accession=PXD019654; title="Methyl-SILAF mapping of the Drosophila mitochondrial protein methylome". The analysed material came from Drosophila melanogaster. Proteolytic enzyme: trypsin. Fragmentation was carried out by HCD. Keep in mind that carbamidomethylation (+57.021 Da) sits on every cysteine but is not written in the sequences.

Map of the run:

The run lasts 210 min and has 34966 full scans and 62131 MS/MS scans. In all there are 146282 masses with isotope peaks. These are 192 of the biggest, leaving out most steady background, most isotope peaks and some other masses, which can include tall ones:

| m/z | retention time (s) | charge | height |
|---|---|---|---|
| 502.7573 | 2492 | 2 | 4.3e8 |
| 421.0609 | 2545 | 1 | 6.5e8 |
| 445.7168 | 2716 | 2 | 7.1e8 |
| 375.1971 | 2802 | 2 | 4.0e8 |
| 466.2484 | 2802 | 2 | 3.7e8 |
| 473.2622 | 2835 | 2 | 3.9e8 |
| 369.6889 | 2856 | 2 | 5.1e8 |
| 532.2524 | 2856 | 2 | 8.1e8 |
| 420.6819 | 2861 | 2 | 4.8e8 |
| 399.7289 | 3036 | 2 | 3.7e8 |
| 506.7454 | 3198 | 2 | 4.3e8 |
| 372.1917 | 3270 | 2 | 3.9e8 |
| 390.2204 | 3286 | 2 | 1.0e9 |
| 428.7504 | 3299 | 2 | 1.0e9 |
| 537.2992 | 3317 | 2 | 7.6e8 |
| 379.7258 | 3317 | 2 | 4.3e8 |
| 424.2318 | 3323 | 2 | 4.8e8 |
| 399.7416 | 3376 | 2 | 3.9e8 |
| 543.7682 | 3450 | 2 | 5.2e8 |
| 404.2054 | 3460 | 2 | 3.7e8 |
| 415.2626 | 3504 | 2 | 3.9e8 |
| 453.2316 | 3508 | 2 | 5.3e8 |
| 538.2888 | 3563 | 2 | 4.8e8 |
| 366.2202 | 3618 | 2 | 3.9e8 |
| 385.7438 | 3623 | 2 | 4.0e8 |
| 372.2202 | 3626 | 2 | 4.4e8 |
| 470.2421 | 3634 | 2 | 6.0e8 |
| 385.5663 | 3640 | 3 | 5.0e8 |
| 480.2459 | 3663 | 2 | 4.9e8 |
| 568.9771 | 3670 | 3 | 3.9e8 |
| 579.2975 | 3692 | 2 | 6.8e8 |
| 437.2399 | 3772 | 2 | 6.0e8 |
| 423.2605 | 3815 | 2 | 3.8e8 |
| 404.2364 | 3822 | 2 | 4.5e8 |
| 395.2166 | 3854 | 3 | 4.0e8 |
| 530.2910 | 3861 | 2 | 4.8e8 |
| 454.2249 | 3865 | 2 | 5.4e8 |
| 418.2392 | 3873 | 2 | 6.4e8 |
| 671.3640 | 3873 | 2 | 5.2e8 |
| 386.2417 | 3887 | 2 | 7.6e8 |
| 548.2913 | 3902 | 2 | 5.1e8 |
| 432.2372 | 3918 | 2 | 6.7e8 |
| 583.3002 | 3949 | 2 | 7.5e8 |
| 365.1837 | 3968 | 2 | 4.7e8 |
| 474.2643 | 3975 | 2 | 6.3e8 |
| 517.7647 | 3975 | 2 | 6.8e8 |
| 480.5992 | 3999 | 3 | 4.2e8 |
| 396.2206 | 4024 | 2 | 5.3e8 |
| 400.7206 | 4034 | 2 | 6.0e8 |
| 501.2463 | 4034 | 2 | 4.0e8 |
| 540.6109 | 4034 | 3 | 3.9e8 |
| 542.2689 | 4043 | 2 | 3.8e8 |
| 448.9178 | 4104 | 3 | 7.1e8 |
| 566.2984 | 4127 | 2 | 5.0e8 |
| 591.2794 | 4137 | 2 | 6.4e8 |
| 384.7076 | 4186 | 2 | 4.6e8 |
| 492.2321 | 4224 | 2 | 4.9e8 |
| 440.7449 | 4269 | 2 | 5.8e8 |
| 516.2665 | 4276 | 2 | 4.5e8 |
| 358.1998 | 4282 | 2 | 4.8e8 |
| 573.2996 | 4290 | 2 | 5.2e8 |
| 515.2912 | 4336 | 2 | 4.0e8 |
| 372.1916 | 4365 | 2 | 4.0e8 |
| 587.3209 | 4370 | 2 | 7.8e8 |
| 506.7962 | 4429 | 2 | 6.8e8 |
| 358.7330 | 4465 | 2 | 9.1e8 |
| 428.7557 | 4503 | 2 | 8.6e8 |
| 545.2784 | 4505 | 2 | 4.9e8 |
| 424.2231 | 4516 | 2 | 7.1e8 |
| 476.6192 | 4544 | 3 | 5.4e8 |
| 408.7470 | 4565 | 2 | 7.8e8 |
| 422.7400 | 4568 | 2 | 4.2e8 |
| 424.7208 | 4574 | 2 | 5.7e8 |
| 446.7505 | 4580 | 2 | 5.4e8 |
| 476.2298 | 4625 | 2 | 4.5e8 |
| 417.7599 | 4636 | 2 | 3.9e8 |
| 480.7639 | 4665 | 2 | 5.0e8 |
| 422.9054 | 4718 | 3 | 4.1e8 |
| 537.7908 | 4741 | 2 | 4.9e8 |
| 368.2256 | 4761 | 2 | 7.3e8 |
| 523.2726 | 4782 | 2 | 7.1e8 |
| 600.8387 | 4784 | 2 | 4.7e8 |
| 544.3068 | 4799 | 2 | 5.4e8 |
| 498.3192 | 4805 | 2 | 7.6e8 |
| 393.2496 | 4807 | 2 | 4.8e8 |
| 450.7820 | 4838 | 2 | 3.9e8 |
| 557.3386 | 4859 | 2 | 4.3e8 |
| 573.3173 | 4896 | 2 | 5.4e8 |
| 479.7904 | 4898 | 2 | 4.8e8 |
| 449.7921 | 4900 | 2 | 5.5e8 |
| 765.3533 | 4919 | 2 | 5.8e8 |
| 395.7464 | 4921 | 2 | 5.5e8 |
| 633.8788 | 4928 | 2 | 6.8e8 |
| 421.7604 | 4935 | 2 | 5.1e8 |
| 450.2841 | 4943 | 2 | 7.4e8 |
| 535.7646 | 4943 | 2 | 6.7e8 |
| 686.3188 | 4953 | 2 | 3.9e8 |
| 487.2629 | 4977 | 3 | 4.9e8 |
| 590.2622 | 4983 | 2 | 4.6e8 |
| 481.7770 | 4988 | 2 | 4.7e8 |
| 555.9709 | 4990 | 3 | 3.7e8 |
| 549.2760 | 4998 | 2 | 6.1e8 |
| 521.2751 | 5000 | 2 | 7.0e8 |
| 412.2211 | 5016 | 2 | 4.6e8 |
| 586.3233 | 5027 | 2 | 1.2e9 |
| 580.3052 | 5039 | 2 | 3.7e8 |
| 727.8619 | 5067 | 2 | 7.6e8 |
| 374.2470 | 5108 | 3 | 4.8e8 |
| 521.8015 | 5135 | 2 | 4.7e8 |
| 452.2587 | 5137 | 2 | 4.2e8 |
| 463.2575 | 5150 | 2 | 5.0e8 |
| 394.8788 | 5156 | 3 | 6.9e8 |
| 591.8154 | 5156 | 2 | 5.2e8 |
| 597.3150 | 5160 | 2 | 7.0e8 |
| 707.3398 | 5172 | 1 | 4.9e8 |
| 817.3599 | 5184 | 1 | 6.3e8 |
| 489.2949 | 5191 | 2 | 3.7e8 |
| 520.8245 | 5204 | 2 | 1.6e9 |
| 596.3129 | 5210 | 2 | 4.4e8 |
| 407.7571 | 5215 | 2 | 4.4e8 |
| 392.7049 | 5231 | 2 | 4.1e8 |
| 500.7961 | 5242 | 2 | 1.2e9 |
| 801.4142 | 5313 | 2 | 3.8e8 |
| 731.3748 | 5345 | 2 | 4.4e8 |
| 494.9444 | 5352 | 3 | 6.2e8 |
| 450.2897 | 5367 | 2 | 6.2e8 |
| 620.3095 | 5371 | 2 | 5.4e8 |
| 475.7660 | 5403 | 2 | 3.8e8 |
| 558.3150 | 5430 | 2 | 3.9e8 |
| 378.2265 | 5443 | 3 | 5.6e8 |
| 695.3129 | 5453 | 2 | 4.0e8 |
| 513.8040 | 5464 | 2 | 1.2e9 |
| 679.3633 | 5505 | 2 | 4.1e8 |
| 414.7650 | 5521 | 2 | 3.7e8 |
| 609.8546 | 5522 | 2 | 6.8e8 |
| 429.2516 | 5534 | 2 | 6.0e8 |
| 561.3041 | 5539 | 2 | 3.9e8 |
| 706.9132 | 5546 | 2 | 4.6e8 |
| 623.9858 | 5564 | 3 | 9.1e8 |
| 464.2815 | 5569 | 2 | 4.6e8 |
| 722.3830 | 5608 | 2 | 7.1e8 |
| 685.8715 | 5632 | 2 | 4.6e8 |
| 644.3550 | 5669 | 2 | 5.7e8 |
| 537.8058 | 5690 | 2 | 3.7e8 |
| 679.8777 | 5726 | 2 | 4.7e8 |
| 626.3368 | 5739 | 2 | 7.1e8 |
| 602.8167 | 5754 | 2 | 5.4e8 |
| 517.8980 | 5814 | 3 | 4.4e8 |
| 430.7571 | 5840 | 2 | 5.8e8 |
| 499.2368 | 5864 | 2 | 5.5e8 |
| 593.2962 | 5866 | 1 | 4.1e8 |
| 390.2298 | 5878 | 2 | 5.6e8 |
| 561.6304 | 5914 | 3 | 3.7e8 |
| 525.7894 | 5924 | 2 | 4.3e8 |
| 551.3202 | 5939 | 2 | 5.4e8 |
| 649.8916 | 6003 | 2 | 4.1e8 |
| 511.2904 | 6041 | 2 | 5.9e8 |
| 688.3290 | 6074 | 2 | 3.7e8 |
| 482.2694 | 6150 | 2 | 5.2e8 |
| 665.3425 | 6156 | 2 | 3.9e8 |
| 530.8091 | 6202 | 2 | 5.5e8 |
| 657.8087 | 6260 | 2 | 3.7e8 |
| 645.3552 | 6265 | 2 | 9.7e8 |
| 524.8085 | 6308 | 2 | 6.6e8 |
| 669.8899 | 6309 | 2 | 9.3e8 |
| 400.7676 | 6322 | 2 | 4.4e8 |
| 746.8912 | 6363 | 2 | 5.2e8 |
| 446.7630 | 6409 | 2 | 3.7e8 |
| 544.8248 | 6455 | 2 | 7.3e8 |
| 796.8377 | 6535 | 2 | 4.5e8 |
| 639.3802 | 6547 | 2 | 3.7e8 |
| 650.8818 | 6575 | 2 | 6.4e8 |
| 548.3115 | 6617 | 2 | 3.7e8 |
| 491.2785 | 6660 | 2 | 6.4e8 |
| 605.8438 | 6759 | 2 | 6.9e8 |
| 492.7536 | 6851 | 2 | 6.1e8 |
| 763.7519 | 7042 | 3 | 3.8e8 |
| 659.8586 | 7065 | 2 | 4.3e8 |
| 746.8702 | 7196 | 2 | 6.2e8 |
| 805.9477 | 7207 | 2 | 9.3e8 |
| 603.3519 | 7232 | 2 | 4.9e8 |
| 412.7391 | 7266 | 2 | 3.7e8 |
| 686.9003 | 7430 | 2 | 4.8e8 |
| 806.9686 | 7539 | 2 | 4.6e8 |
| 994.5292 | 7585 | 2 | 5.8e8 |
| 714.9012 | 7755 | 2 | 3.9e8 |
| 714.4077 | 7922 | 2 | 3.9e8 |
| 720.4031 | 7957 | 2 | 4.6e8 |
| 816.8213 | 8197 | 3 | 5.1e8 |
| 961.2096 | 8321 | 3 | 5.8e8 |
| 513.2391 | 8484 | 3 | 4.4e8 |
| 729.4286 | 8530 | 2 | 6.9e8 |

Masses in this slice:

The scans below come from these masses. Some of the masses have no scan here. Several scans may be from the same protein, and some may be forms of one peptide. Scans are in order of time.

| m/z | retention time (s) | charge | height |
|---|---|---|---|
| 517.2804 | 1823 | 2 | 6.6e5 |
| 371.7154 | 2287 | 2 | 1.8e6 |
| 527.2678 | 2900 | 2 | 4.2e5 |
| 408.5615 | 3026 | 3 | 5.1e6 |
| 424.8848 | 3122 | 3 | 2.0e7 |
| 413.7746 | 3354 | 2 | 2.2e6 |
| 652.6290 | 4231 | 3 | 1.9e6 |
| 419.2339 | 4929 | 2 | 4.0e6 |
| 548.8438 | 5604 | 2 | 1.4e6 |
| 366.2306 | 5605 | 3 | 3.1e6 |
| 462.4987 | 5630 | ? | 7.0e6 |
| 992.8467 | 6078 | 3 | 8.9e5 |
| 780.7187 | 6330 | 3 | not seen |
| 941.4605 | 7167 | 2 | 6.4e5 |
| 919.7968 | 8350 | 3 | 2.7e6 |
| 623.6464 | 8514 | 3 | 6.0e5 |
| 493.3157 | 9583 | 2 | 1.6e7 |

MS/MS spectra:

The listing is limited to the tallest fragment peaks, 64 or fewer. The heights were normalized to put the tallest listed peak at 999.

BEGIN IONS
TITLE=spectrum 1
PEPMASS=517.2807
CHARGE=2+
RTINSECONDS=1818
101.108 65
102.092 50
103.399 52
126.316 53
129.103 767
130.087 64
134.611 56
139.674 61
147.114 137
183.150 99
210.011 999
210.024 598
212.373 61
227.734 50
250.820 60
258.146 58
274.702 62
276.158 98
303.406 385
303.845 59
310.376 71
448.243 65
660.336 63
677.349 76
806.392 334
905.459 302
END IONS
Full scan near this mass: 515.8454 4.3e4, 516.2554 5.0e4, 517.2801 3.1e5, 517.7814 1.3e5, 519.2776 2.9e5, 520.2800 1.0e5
Peak identities: 147.114 y1; 276.158 y2; 448.243 y4; 677.349 y6; 806.392 y7; 905.459 y8; 129.103 y1-H2O; 130.087 y1-NH3; 258.146 y2-H2O; 101.108 a1
ID: KVEQTTAEK
Reliability: 0.99
Close rivals: none
From: GH17623p (CG3364, Q7K332)

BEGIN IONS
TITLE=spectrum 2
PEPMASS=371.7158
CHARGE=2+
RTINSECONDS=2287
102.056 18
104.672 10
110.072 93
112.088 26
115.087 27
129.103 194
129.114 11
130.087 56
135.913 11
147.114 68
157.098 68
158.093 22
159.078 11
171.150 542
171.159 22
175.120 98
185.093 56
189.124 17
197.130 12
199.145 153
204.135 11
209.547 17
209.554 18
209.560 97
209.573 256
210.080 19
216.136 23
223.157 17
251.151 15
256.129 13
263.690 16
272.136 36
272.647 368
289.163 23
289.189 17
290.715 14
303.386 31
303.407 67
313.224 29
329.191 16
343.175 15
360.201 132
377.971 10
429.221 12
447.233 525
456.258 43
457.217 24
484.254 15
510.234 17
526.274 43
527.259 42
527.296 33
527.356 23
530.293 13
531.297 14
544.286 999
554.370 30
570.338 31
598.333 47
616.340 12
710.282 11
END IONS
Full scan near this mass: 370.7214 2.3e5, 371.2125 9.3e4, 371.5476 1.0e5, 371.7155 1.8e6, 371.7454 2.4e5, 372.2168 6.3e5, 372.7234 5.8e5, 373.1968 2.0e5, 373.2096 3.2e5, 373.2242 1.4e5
Peak identities: 175.120 y1; 289.163 y2; 360.201 y3; 447.233 y4; 544.286 y5; 272.647 y5^2+; 199.145 b2; 158.093 y1-NH3; 272.136 y2-NH3; 343.175 y3-NH3; 429.221 y4-H2O; 526.274 y5-H2O; 527.259 y5-NH3; 171.150 a2; 157.098 internal-PS-CO; 159.078 internal-SA; 185.093 internal-PS; 197.130 internal-VP; 256.129 internal-PSA; 112.088 immonium R-NH3; 129.114 immonium R
ID: VVPSANR
Reliability: 0.99
Close rivals: none
From: Large ribosomal subunit protein uL2 (RpL8, Q9V3G1)

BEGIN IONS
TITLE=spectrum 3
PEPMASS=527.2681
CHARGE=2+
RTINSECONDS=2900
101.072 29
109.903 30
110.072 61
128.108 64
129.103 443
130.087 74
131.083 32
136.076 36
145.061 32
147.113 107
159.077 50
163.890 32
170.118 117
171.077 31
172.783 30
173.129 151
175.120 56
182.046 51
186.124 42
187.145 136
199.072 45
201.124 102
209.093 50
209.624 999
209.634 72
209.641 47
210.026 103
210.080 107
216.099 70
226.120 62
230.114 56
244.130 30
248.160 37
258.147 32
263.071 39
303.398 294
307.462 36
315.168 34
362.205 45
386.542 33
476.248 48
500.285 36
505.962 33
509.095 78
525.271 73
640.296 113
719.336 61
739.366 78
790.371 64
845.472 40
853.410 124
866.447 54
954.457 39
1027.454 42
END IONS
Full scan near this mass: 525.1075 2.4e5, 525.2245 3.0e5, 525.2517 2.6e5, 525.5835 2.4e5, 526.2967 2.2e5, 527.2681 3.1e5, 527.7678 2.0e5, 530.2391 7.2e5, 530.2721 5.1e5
Peak identities: 147.113 y1; 248.160 y2; 362.205 y3; 525.271 y4; 640.296 y5; 739.366 y6; 853.410 y7; 954.457 y8; 201.124 b2; 315.168 b3; 129.103 y1-H2O; 130.087 y1-NH3; 173.129 a2; 136.076 immonium Y
ID: VTNVDYNTK
Reliability: 0.99
Close rivals: none
From: Bent, isoform F (bt, D1YSG0)

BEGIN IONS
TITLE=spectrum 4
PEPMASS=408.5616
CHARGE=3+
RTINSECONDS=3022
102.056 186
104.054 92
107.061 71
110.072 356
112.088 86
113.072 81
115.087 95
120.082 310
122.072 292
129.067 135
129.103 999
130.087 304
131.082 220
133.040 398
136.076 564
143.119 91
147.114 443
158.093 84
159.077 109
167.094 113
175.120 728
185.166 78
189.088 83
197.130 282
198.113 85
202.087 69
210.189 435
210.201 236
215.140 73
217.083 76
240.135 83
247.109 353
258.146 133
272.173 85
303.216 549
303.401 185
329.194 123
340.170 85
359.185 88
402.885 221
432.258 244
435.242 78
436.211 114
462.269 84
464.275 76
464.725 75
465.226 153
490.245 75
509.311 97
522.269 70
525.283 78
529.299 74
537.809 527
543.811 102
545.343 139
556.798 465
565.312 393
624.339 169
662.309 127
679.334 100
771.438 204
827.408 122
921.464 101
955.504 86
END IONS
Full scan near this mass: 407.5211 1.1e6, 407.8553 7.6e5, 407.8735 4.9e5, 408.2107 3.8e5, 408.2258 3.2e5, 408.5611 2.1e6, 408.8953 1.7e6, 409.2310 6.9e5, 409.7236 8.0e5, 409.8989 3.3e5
Peak identities: 175.120 y1; 303.216 y2; 432.258 y3; 545.343 y4; 679.334 b6; 921.464 b8; 525.283 b9^2+; 158.093 y1-NH3; 102.056 a1; 215.140 a2; 402.885 precursor-NH3^3+; 112.088 immonium R-NH3; 136.076 immonium Y
ID: EISSYVIEKR
Reliability: 0.50
Close rivals: none
From: Bent, isoform F (bt, D1YSG0), if the peptide is right

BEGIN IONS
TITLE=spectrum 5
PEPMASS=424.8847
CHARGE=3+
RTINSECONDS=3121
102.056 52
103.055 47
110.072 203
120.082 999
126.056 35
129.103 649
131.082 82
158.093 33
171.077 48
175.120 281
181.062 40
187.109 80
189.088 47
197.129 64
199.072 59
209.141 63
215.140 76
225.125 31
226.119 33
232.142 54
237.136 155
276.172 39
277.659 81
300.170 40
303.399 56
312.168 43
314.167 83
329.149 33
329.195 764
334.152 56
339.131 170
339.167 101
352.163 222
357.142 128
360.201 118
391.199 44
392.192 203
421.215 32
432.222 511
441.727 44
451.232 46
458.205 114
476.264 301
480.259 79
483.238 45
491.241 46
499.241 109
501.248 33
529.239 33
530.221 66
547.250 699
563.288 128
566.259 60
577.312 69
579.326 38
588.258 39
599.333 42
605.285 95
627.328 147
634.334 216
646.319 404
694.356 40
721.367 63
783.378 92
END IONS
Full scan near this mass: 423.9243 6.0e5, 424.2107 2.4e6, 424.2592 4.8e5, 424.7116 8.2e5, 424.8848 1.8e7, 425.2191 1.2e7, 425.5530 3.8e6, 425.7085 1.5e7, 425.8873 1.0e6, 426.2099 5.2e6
Peak identities: no ion series assigned
ID: no peptide assigned
A peptide near this m/z would explain some peaks: ESGTFPGR (2+), giving 175.120 y1; 232.142 y2; 329.195 y3; 476.264 y4; 577.312 y5; 634.334 y6; 721.367 y7

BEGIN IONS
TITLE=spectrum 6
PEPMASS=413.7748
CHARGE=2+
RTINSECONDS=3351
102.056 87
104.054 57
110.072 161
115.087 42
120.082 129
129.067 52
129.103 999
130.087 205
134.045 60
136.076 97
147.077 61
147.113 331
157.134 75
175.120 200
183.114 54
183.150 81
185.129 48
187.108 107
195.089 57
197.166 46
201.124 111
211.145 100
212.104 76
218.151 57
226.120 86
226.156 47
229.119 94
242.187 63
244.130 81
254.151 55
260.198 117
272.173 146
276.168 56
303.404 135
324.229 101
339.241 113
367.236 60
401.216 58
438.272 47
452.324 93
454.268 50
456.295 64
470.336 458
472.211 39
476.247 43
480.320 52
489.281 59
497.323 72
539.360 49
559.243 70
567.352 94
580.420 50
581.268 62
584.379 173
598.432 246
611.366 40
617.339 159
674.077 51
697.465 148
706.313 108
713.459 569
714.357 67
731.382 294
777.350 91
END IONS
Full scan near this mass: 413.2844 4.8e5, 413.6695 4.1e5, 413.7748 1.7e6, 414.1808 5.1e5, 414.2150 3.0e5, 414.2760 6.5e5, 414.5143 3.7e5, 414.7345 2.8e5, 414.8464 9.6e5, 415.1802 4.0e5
Peak identities: 147.113 y1; 260.198 y2; 470.336 y4; 598.432 y5; 713.459 y6; 229.119 b2; 454.268 b4; 567.352 b5; 129.103 y1-H2O; 130.087 y1-NH3; 242.187 y2-H2O; 452.324 y4-H2O; 201.124 a2; 539.360 a5; 324.229 internal-PIL; 339.241 internal-KPI
ID: IDKPILK
Reliability: 0.95
Close rivals: none
From: Large ribosomal subunit protein uL2 (RpL8, Q9V3G1)
Looks chimeric with: SSGTMAFSHCR (3+), giving 175.120 y1; 472.211 y3; 559.243 y4; 706.313 y5; 777.350 y6

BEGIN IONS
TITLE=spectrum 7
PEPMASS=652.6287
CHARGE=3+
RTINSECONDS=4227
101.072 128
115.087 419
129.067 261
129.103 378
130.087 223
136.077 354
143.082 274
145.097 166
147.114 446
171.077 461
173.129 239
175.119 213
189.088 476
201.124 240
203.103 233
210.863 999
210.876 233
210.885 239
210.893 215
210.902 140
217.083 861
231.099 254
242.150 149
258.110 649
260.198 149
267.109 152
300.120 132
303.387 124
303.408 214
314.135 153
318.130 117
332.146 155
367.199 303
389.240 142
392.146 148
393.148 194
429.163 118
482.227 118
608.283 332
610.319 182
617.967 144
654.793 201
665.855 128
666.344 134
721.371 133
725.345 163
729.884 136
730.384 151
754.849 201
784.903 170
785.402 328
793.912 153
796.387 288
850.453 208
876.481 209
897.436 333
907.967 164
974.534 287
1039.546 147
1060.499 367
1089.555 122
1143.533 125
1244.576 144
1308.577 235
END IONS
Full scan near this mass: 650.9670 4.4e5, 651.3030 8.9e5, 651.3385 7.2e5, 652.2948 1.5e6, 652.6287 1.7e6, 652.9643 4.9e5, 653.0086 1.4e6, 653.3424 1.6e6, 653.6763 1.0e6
Peak identities: 147.114 y1; 367.199 y3; 482.227 y4; 610.319 y5; 725.345 y6; 796.387 y7; 897.436 y8; 1060.499 y9; 1308.577 y11; 654.793 y11^2+; 754.849 y13^2+; 217.083 b2; 318.130 b3; 129.103 y1-H2O; 130.087 y1-NH3; 1143.533 y10-CH4SO; 1244.576 y11-CH4SO; 300.120 b3-H2O; 429.163 b4-H2O; 189.088 a2; 314.135 internal-TET-H2O; 332.146 internal-TET; 136.077 immonium Y
ID: TDTETVTM[Oxidation]YTADKDGYK as its M+1 isotope
Reliability: 0.99
Close rivals: none
From: Uncharacterized protein (BcDNA:RE21592, A0A0B4KI23)

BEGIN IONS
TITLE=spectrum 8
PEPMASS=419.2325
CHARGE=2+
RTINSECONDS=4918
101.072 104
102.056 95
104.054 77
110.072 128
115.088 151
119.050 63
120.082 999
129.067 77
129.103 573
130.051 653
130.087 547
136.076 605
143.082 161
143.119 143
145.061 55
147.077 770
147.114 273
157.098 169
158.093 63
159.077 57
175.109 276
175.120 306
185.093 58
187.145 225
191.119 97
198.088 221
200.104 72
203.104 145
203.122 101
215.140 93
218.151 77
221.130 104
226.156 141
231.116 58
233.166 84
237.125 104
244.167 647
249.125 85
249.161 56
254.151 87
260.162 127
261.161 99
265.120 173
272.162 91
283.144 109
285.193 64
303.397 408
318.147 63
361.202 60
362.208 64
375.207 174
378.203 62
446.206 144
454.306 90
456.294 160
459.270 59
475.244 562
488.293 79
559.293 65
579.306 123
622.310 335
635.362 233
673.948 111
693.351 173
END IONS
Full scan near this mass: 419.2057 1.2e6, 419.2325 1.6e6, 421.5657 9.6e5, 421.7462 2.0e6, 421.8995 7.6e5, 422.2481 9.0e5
Peak identities: 147.114 y1; 244.167 y2; 375.207 y3; 488.293 y4; 635.362 y5; 203.104 b2; 129.103 y1-H2O; 130.087 y1-NH3; 226.156 y2-H2O; 185.093 b2-H2O; 175.109 a2; 362.208 internal-TFI; 104.054 immonium M; 120.082 immonium F
ID: TTFIMPK
Reliability: 0.99
Close rivals: none
From: Bent, isoform F (bt, D1YSG0)

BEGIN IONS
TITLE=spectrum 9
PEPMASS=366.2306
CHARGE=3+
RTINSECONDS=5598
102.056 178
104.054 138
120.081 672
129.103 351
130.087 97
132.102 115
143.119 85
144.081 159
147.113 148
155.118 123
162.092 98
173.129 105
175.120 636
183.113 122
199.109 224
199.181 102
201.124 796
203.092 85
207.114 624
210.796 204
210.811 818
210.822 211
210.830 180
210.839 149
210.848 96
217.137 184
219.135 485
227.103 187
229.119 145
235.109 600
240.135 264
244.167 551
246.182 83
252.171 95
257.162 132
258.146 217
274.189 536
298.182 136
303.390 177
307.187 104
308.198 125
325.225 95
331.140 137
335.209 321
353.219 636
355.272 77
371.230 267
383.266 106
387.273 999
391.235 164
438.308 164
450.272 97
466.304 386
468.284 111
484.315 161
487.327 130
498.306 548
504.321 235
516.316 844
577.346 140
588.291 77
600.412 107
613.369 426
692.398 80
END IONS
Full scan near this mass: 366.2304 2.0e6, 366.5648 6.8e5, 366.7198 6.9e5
Peak identities: 175.120 y1; 274.189 y2; 387.273 y3; 516.316 y4; 613.369 y5; 307.187 y5^2+; 258.146 b2; 371.230 b3; 484.315 b4; 257.162 y2-NH3; 498.306 y4-H2O; 298.182 y5-H2O^2+; 240.135 b2-H2O; 353.219 b3-H2O; 466.304 b4-H2O; 692.398 b6-H2O; 102.056 a1; 355.272 internal-KLL
ID: EKLLPELVR
Reliability: 0.99
Close rivals: none
From: GH17623p (CG3364, Q7K332)

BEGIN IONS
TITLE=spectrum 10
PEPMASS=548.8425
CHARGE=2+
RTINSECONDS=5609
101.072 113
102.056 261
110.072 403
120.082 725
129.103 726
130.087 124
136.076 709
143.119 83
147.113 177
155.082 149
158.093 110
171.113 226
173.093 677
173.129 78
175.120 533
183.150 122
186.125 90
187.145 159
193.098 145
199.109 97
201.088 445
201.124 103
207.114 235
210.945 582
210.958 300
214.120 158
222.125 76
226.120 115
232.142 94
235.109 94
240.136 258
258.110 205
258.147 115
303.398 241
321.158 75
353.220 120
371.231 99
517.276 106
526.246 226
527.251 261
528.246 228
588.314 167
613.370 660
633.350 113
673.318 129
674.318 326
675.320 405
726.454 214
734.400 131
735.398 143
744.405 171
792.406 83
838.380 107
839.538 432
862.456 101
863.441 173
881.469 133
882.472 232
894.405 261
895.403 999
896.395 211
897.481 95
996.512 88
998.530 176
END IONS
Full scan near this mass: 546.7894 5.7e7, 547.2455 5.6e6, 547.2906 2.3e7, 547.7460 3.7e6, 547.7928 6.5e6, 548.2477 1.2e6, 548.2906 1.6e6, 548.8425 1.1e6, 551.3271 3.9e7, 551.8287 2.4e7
Same neutral mass as scan 9, at another charge and at about the same time. Recurring here: that scan's b2, b3, y1 and y5.
Peak identities: 175.120 y1; 613.370 y5; 726.454 y6; 839.538 y7; 258.147 b2; 371.231 b3; 158.093 y1-NH3; 240.136 b2-H2O; 353.220 b3-H2O; 102.056 a1
ID: EKLLPELVR
Reliability: 0.99
Close rivals: none
From: GH17623p (CG3364, Q7K332)

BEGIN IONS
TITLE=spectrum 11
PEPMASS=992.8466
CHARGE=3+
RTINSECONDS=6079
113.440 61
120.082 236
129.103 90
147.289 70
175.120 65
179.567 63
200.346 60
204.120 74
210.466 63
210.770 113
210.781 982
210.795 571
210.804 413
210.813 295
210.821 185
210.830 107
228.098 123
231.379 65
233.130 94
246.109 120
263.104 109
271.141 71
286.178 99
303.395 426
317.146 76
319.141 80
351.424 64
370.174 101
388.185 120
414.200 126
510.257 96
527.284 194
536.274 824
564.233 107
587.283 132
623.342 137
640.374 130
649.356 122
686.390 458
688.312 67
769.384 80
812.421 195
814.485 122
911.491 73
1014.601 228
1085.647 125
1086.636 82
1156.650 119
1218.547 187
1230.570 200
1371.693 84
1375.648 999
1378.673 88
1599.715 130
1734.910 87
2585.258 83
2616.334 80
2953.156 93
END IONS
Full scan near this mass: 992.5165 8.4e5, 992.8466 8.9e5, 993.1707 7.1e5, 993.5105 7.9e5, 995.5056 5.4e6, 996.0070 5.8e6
Peak identities: no ion series assigned
ID: unidentified

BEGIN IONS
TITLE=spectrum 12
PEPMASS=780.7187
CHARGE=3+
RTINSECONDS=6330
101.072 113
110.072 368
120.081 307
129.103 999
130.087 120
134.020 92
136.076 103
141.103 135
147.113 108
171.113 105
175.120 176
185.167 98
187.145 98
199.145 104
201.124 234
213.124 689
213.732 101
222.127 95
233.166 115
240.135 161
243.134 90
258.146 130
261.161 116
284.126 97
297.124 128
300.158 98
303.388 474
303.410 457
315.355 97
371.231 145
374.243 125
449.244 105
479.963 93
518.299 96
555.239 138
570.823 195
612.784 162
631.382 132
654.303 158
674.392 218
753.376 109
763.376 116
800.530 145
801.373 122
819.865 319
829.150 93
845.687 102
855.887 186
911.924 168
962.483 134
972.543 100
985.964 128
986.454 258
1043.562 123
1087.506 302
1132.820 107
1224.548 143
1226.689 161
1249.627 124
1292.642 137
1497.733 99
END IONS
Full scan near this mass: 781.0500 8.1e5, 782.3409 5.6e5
Peak identities: 175.120 y1; 555.239 y4; 654.303 y5; 801.373 y6; 986.454 y8; 1087.506 y9; 612.784 y10^2+; 819.865 y14^2+; 911.924 y16^2+; 258.146 b2; 371.231 b3; 518.299 b4; 631.382 b5; 240.135 b2-H2O; 284.126 internal-PEG; 374.243 internal-LFI; 101.072 immonium Q; 110.072 immonium H; 120.081 immonium F; 136.076 immonium Y
ID: KELFIAPEGMHTGQFVYCGR
Reliability: 0.99
Close rivals: none
From: Large ribosomal subunit protein uL2 (RpL8, Q9V3G1)

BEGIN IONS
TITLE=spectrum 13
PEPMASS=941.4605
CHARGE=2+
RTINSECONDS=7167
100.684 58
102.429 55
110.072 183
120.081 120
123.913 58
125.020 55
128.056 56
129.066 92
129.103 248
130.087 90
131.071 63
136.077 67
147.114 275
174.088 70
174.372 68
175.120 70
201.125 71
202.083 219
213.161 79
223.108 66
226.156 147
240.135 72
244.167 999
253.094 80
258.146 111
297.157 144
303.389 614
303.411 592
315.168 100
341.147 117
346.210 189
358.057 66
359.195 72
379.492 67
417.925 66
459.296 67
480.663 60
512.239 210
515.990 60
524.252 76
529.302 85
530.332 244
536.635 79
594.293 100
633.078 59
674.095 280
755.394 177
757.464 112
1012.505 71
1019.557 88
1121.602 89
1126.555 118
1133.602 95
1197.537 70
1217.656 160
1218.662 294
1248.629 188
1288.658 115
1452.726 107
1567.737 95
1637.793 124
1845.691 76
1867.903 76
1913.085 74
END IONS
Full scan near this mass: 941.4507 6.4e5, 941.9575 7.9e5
Peak identities: 147.114 y1; 346.210 y3; 459.296 y4; 530.332 y5; 757.464 y7; 1019.557 y9; 1133.602 y10; 1248.629 y11; 1452.726 y13; 1567.737 y14; 202.083 b2; 315.168 b3; 129.103 y1-H2O; 130.087 y1-NH3; 258.146 y2-NH3; 297.157 b3-H2O; 174.088 a2; 120.081 immonium F
ID: NSIDGFDNFDNIALAQK
Reliability: 0.99
Close rivals: none
From: Clathrin heavy chain (Chc, P29742)

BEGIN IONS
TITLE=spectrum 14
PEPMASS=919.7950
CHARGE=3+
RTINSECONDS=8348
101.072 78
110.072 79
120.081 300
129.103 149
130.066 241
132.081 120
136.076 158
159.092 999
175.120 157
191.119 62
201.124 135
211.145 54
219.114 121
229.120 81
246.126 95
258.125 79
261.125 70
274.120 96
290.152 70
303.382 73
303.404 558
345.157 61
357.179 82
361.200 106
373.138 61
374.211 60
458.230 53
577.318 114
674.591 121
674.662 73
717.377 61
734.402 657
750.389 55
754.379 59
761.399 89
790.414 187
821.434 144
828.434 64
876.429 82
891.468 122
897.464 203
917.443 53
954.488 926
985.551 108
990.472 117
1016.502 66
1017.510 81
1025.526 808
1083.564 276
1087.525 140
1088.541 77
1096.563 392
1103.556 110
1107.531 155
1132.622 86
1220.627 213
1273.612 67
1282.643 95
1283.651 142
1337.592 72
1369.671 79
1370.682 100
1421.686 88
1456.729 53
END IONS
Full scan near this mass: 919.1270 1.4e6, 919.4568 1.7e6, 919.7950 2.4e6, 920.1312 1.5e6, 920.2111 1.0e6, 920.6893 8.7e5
Peak identities: 175.120 y1; 361.200 y2; 734.402 y5; 897.464 y6; 954.488 y7; 1025.526 y8; 1096.563 y9; 1282.643 y10; 1369.671 y11; 229.120 b2; 357.179 b3; 458.230 b4; 1016.502 b9; 1087.525 b10; 1273.612 b11; 717.377 y5-NH3; 201.124 a2; 246.126 internal-SW-CO; 258.125 internal-AW; 261.125 internal-YP; 274.120 internal-SW; 345.157 internal-SWA; 374.211 internal-PYI; 101.072 immonium Q; 136.076 immonium Y; 159.092 immonium W; 1017.510 b9 isotope; 1283.651 y10 isotope; 1370.682 y11 isotope
ID: VEQTTAEKEAWLSWAAGYPYIWR as its M+2 isotope
Reliability: 0.99
Close rivals: none
From: GH17623p (CG3364, Q7K332)

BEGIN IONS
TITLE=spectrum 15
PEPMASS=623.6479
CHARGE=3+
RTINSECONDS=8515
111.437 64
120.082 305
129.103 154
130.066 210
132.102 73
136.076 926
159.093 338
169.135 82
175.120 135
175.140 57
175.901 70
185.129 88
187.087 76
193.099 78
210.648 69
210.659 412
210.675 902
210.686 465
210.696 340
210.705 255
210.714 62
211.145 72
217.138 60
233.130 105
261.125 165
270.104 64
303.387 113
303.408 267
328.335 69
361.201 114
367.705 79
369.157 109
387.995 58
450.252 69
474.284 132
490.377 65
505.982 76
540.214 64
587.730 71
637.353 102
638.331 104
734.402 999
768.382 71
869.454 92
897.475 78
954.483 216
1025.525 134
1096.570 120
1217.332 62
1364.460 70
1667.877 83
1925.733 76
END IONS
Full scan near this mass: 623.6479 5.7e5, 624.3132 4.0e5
Peak identities: 175.120 y1; 361.201 y2; 474.284 y3; 637.353 y4; 734.402 y5; 367.705 y5^2+; 897.475 y6; 954.483 y7; 1025.525 y8; 1096.570 y9; 369.157 b3-H2O; 136.076 immonium Y; 159.093 immonium W
ID: EAWLSWAAGYPYIWR
Reliability: 0.99
Close rivals: none
From: GH17623p (CG3364, Q7K332)

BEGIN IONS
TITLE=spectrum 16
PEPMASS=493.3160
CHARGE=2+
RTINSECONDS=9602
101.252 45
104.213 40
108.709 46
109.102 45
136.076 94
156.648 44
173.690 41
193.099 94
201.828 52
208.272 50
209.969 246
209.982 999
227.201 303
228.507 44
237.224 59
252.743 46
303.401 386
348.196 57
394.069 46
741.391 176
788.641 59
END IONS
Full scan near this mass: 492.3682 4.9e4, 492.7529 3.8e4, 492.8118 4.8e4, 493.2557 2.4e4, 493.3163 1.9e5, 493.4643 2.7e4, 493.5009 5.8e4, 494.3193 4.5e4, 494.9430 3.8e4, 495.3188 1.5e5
Peak identities: no ion series assigned
ID: not identified

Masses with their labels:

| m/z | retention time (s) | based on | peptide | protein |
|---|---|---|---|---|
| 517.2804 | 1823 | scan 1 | KVEQTTAEK | GH17623p (Q7K332) |
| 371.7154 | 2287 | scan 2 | VVPSANR | RpL8 |
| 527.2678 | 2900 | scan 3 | VTNVDYNTK | Bent, isoform F (D1YSG0) |
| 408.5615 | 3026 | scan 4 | EISSYVIEKR (uncertain) | Bent, isoform F (D1YSG0), if the peptide is right |
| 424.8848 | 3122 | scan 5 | no label | - |
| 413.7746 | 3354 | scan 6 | IDKPILK | RpL8 |
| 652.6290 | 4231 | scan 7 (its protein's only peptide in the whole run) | TDTETVTM[Oxidation]YTADKDGYK as its M+1 isotope | Uncharacterized protein (A0A0B4KI23) (rests on one peptide) |
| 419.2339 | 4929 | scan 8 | TTFIMPK | Bent, isoform F (D1YSG0) |
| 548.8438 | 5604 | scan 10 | EKLLPELVR | GH17623p (Q7K332) |
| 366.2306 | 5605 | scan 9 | EKLLPELVR | GH17623p (Q7K332) |
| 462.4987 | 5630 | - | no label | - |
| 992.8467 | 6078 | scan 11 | no label | - |
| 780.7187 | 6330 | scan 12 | KELFIAPEGMHTGQFVYCGR | RpL8 |
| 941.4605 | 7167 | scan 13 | NSIDGFDNFDNIALAQK | Chc |
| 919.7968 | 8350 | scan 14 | VEQTTAEKEAWLSWAAGYPYIWR as its M+2 isotope | GH17623p (Q7K332) |
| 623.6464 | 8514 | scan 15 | EAWLSWAAGYPYIWR | GH17623p (Q7K332) |
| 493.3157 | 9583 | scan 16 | no label | - |

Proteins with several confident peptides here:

- Scans 1, 9, 10, 14 and 15: 4 peptides of GH17623p (CG3364, Q7K332). These scans cover residues 195-218 and 231-239 of its 239 residues.
- Scans 2, 6 and 12: 3 peptides of Large ribosomal subunit protein uL2 (RpL8, Q9V3G1). These scans cover residues 73-92, 157-163 and 175-181 of its 256 residues.
- Scans 3 and 8: 2 peptides of Bent, isoform F (bt, D1YSG0). These scans cover residues 3851-3857 and 5028-5036 of its 8933 residues. Scan 4 may belong here too.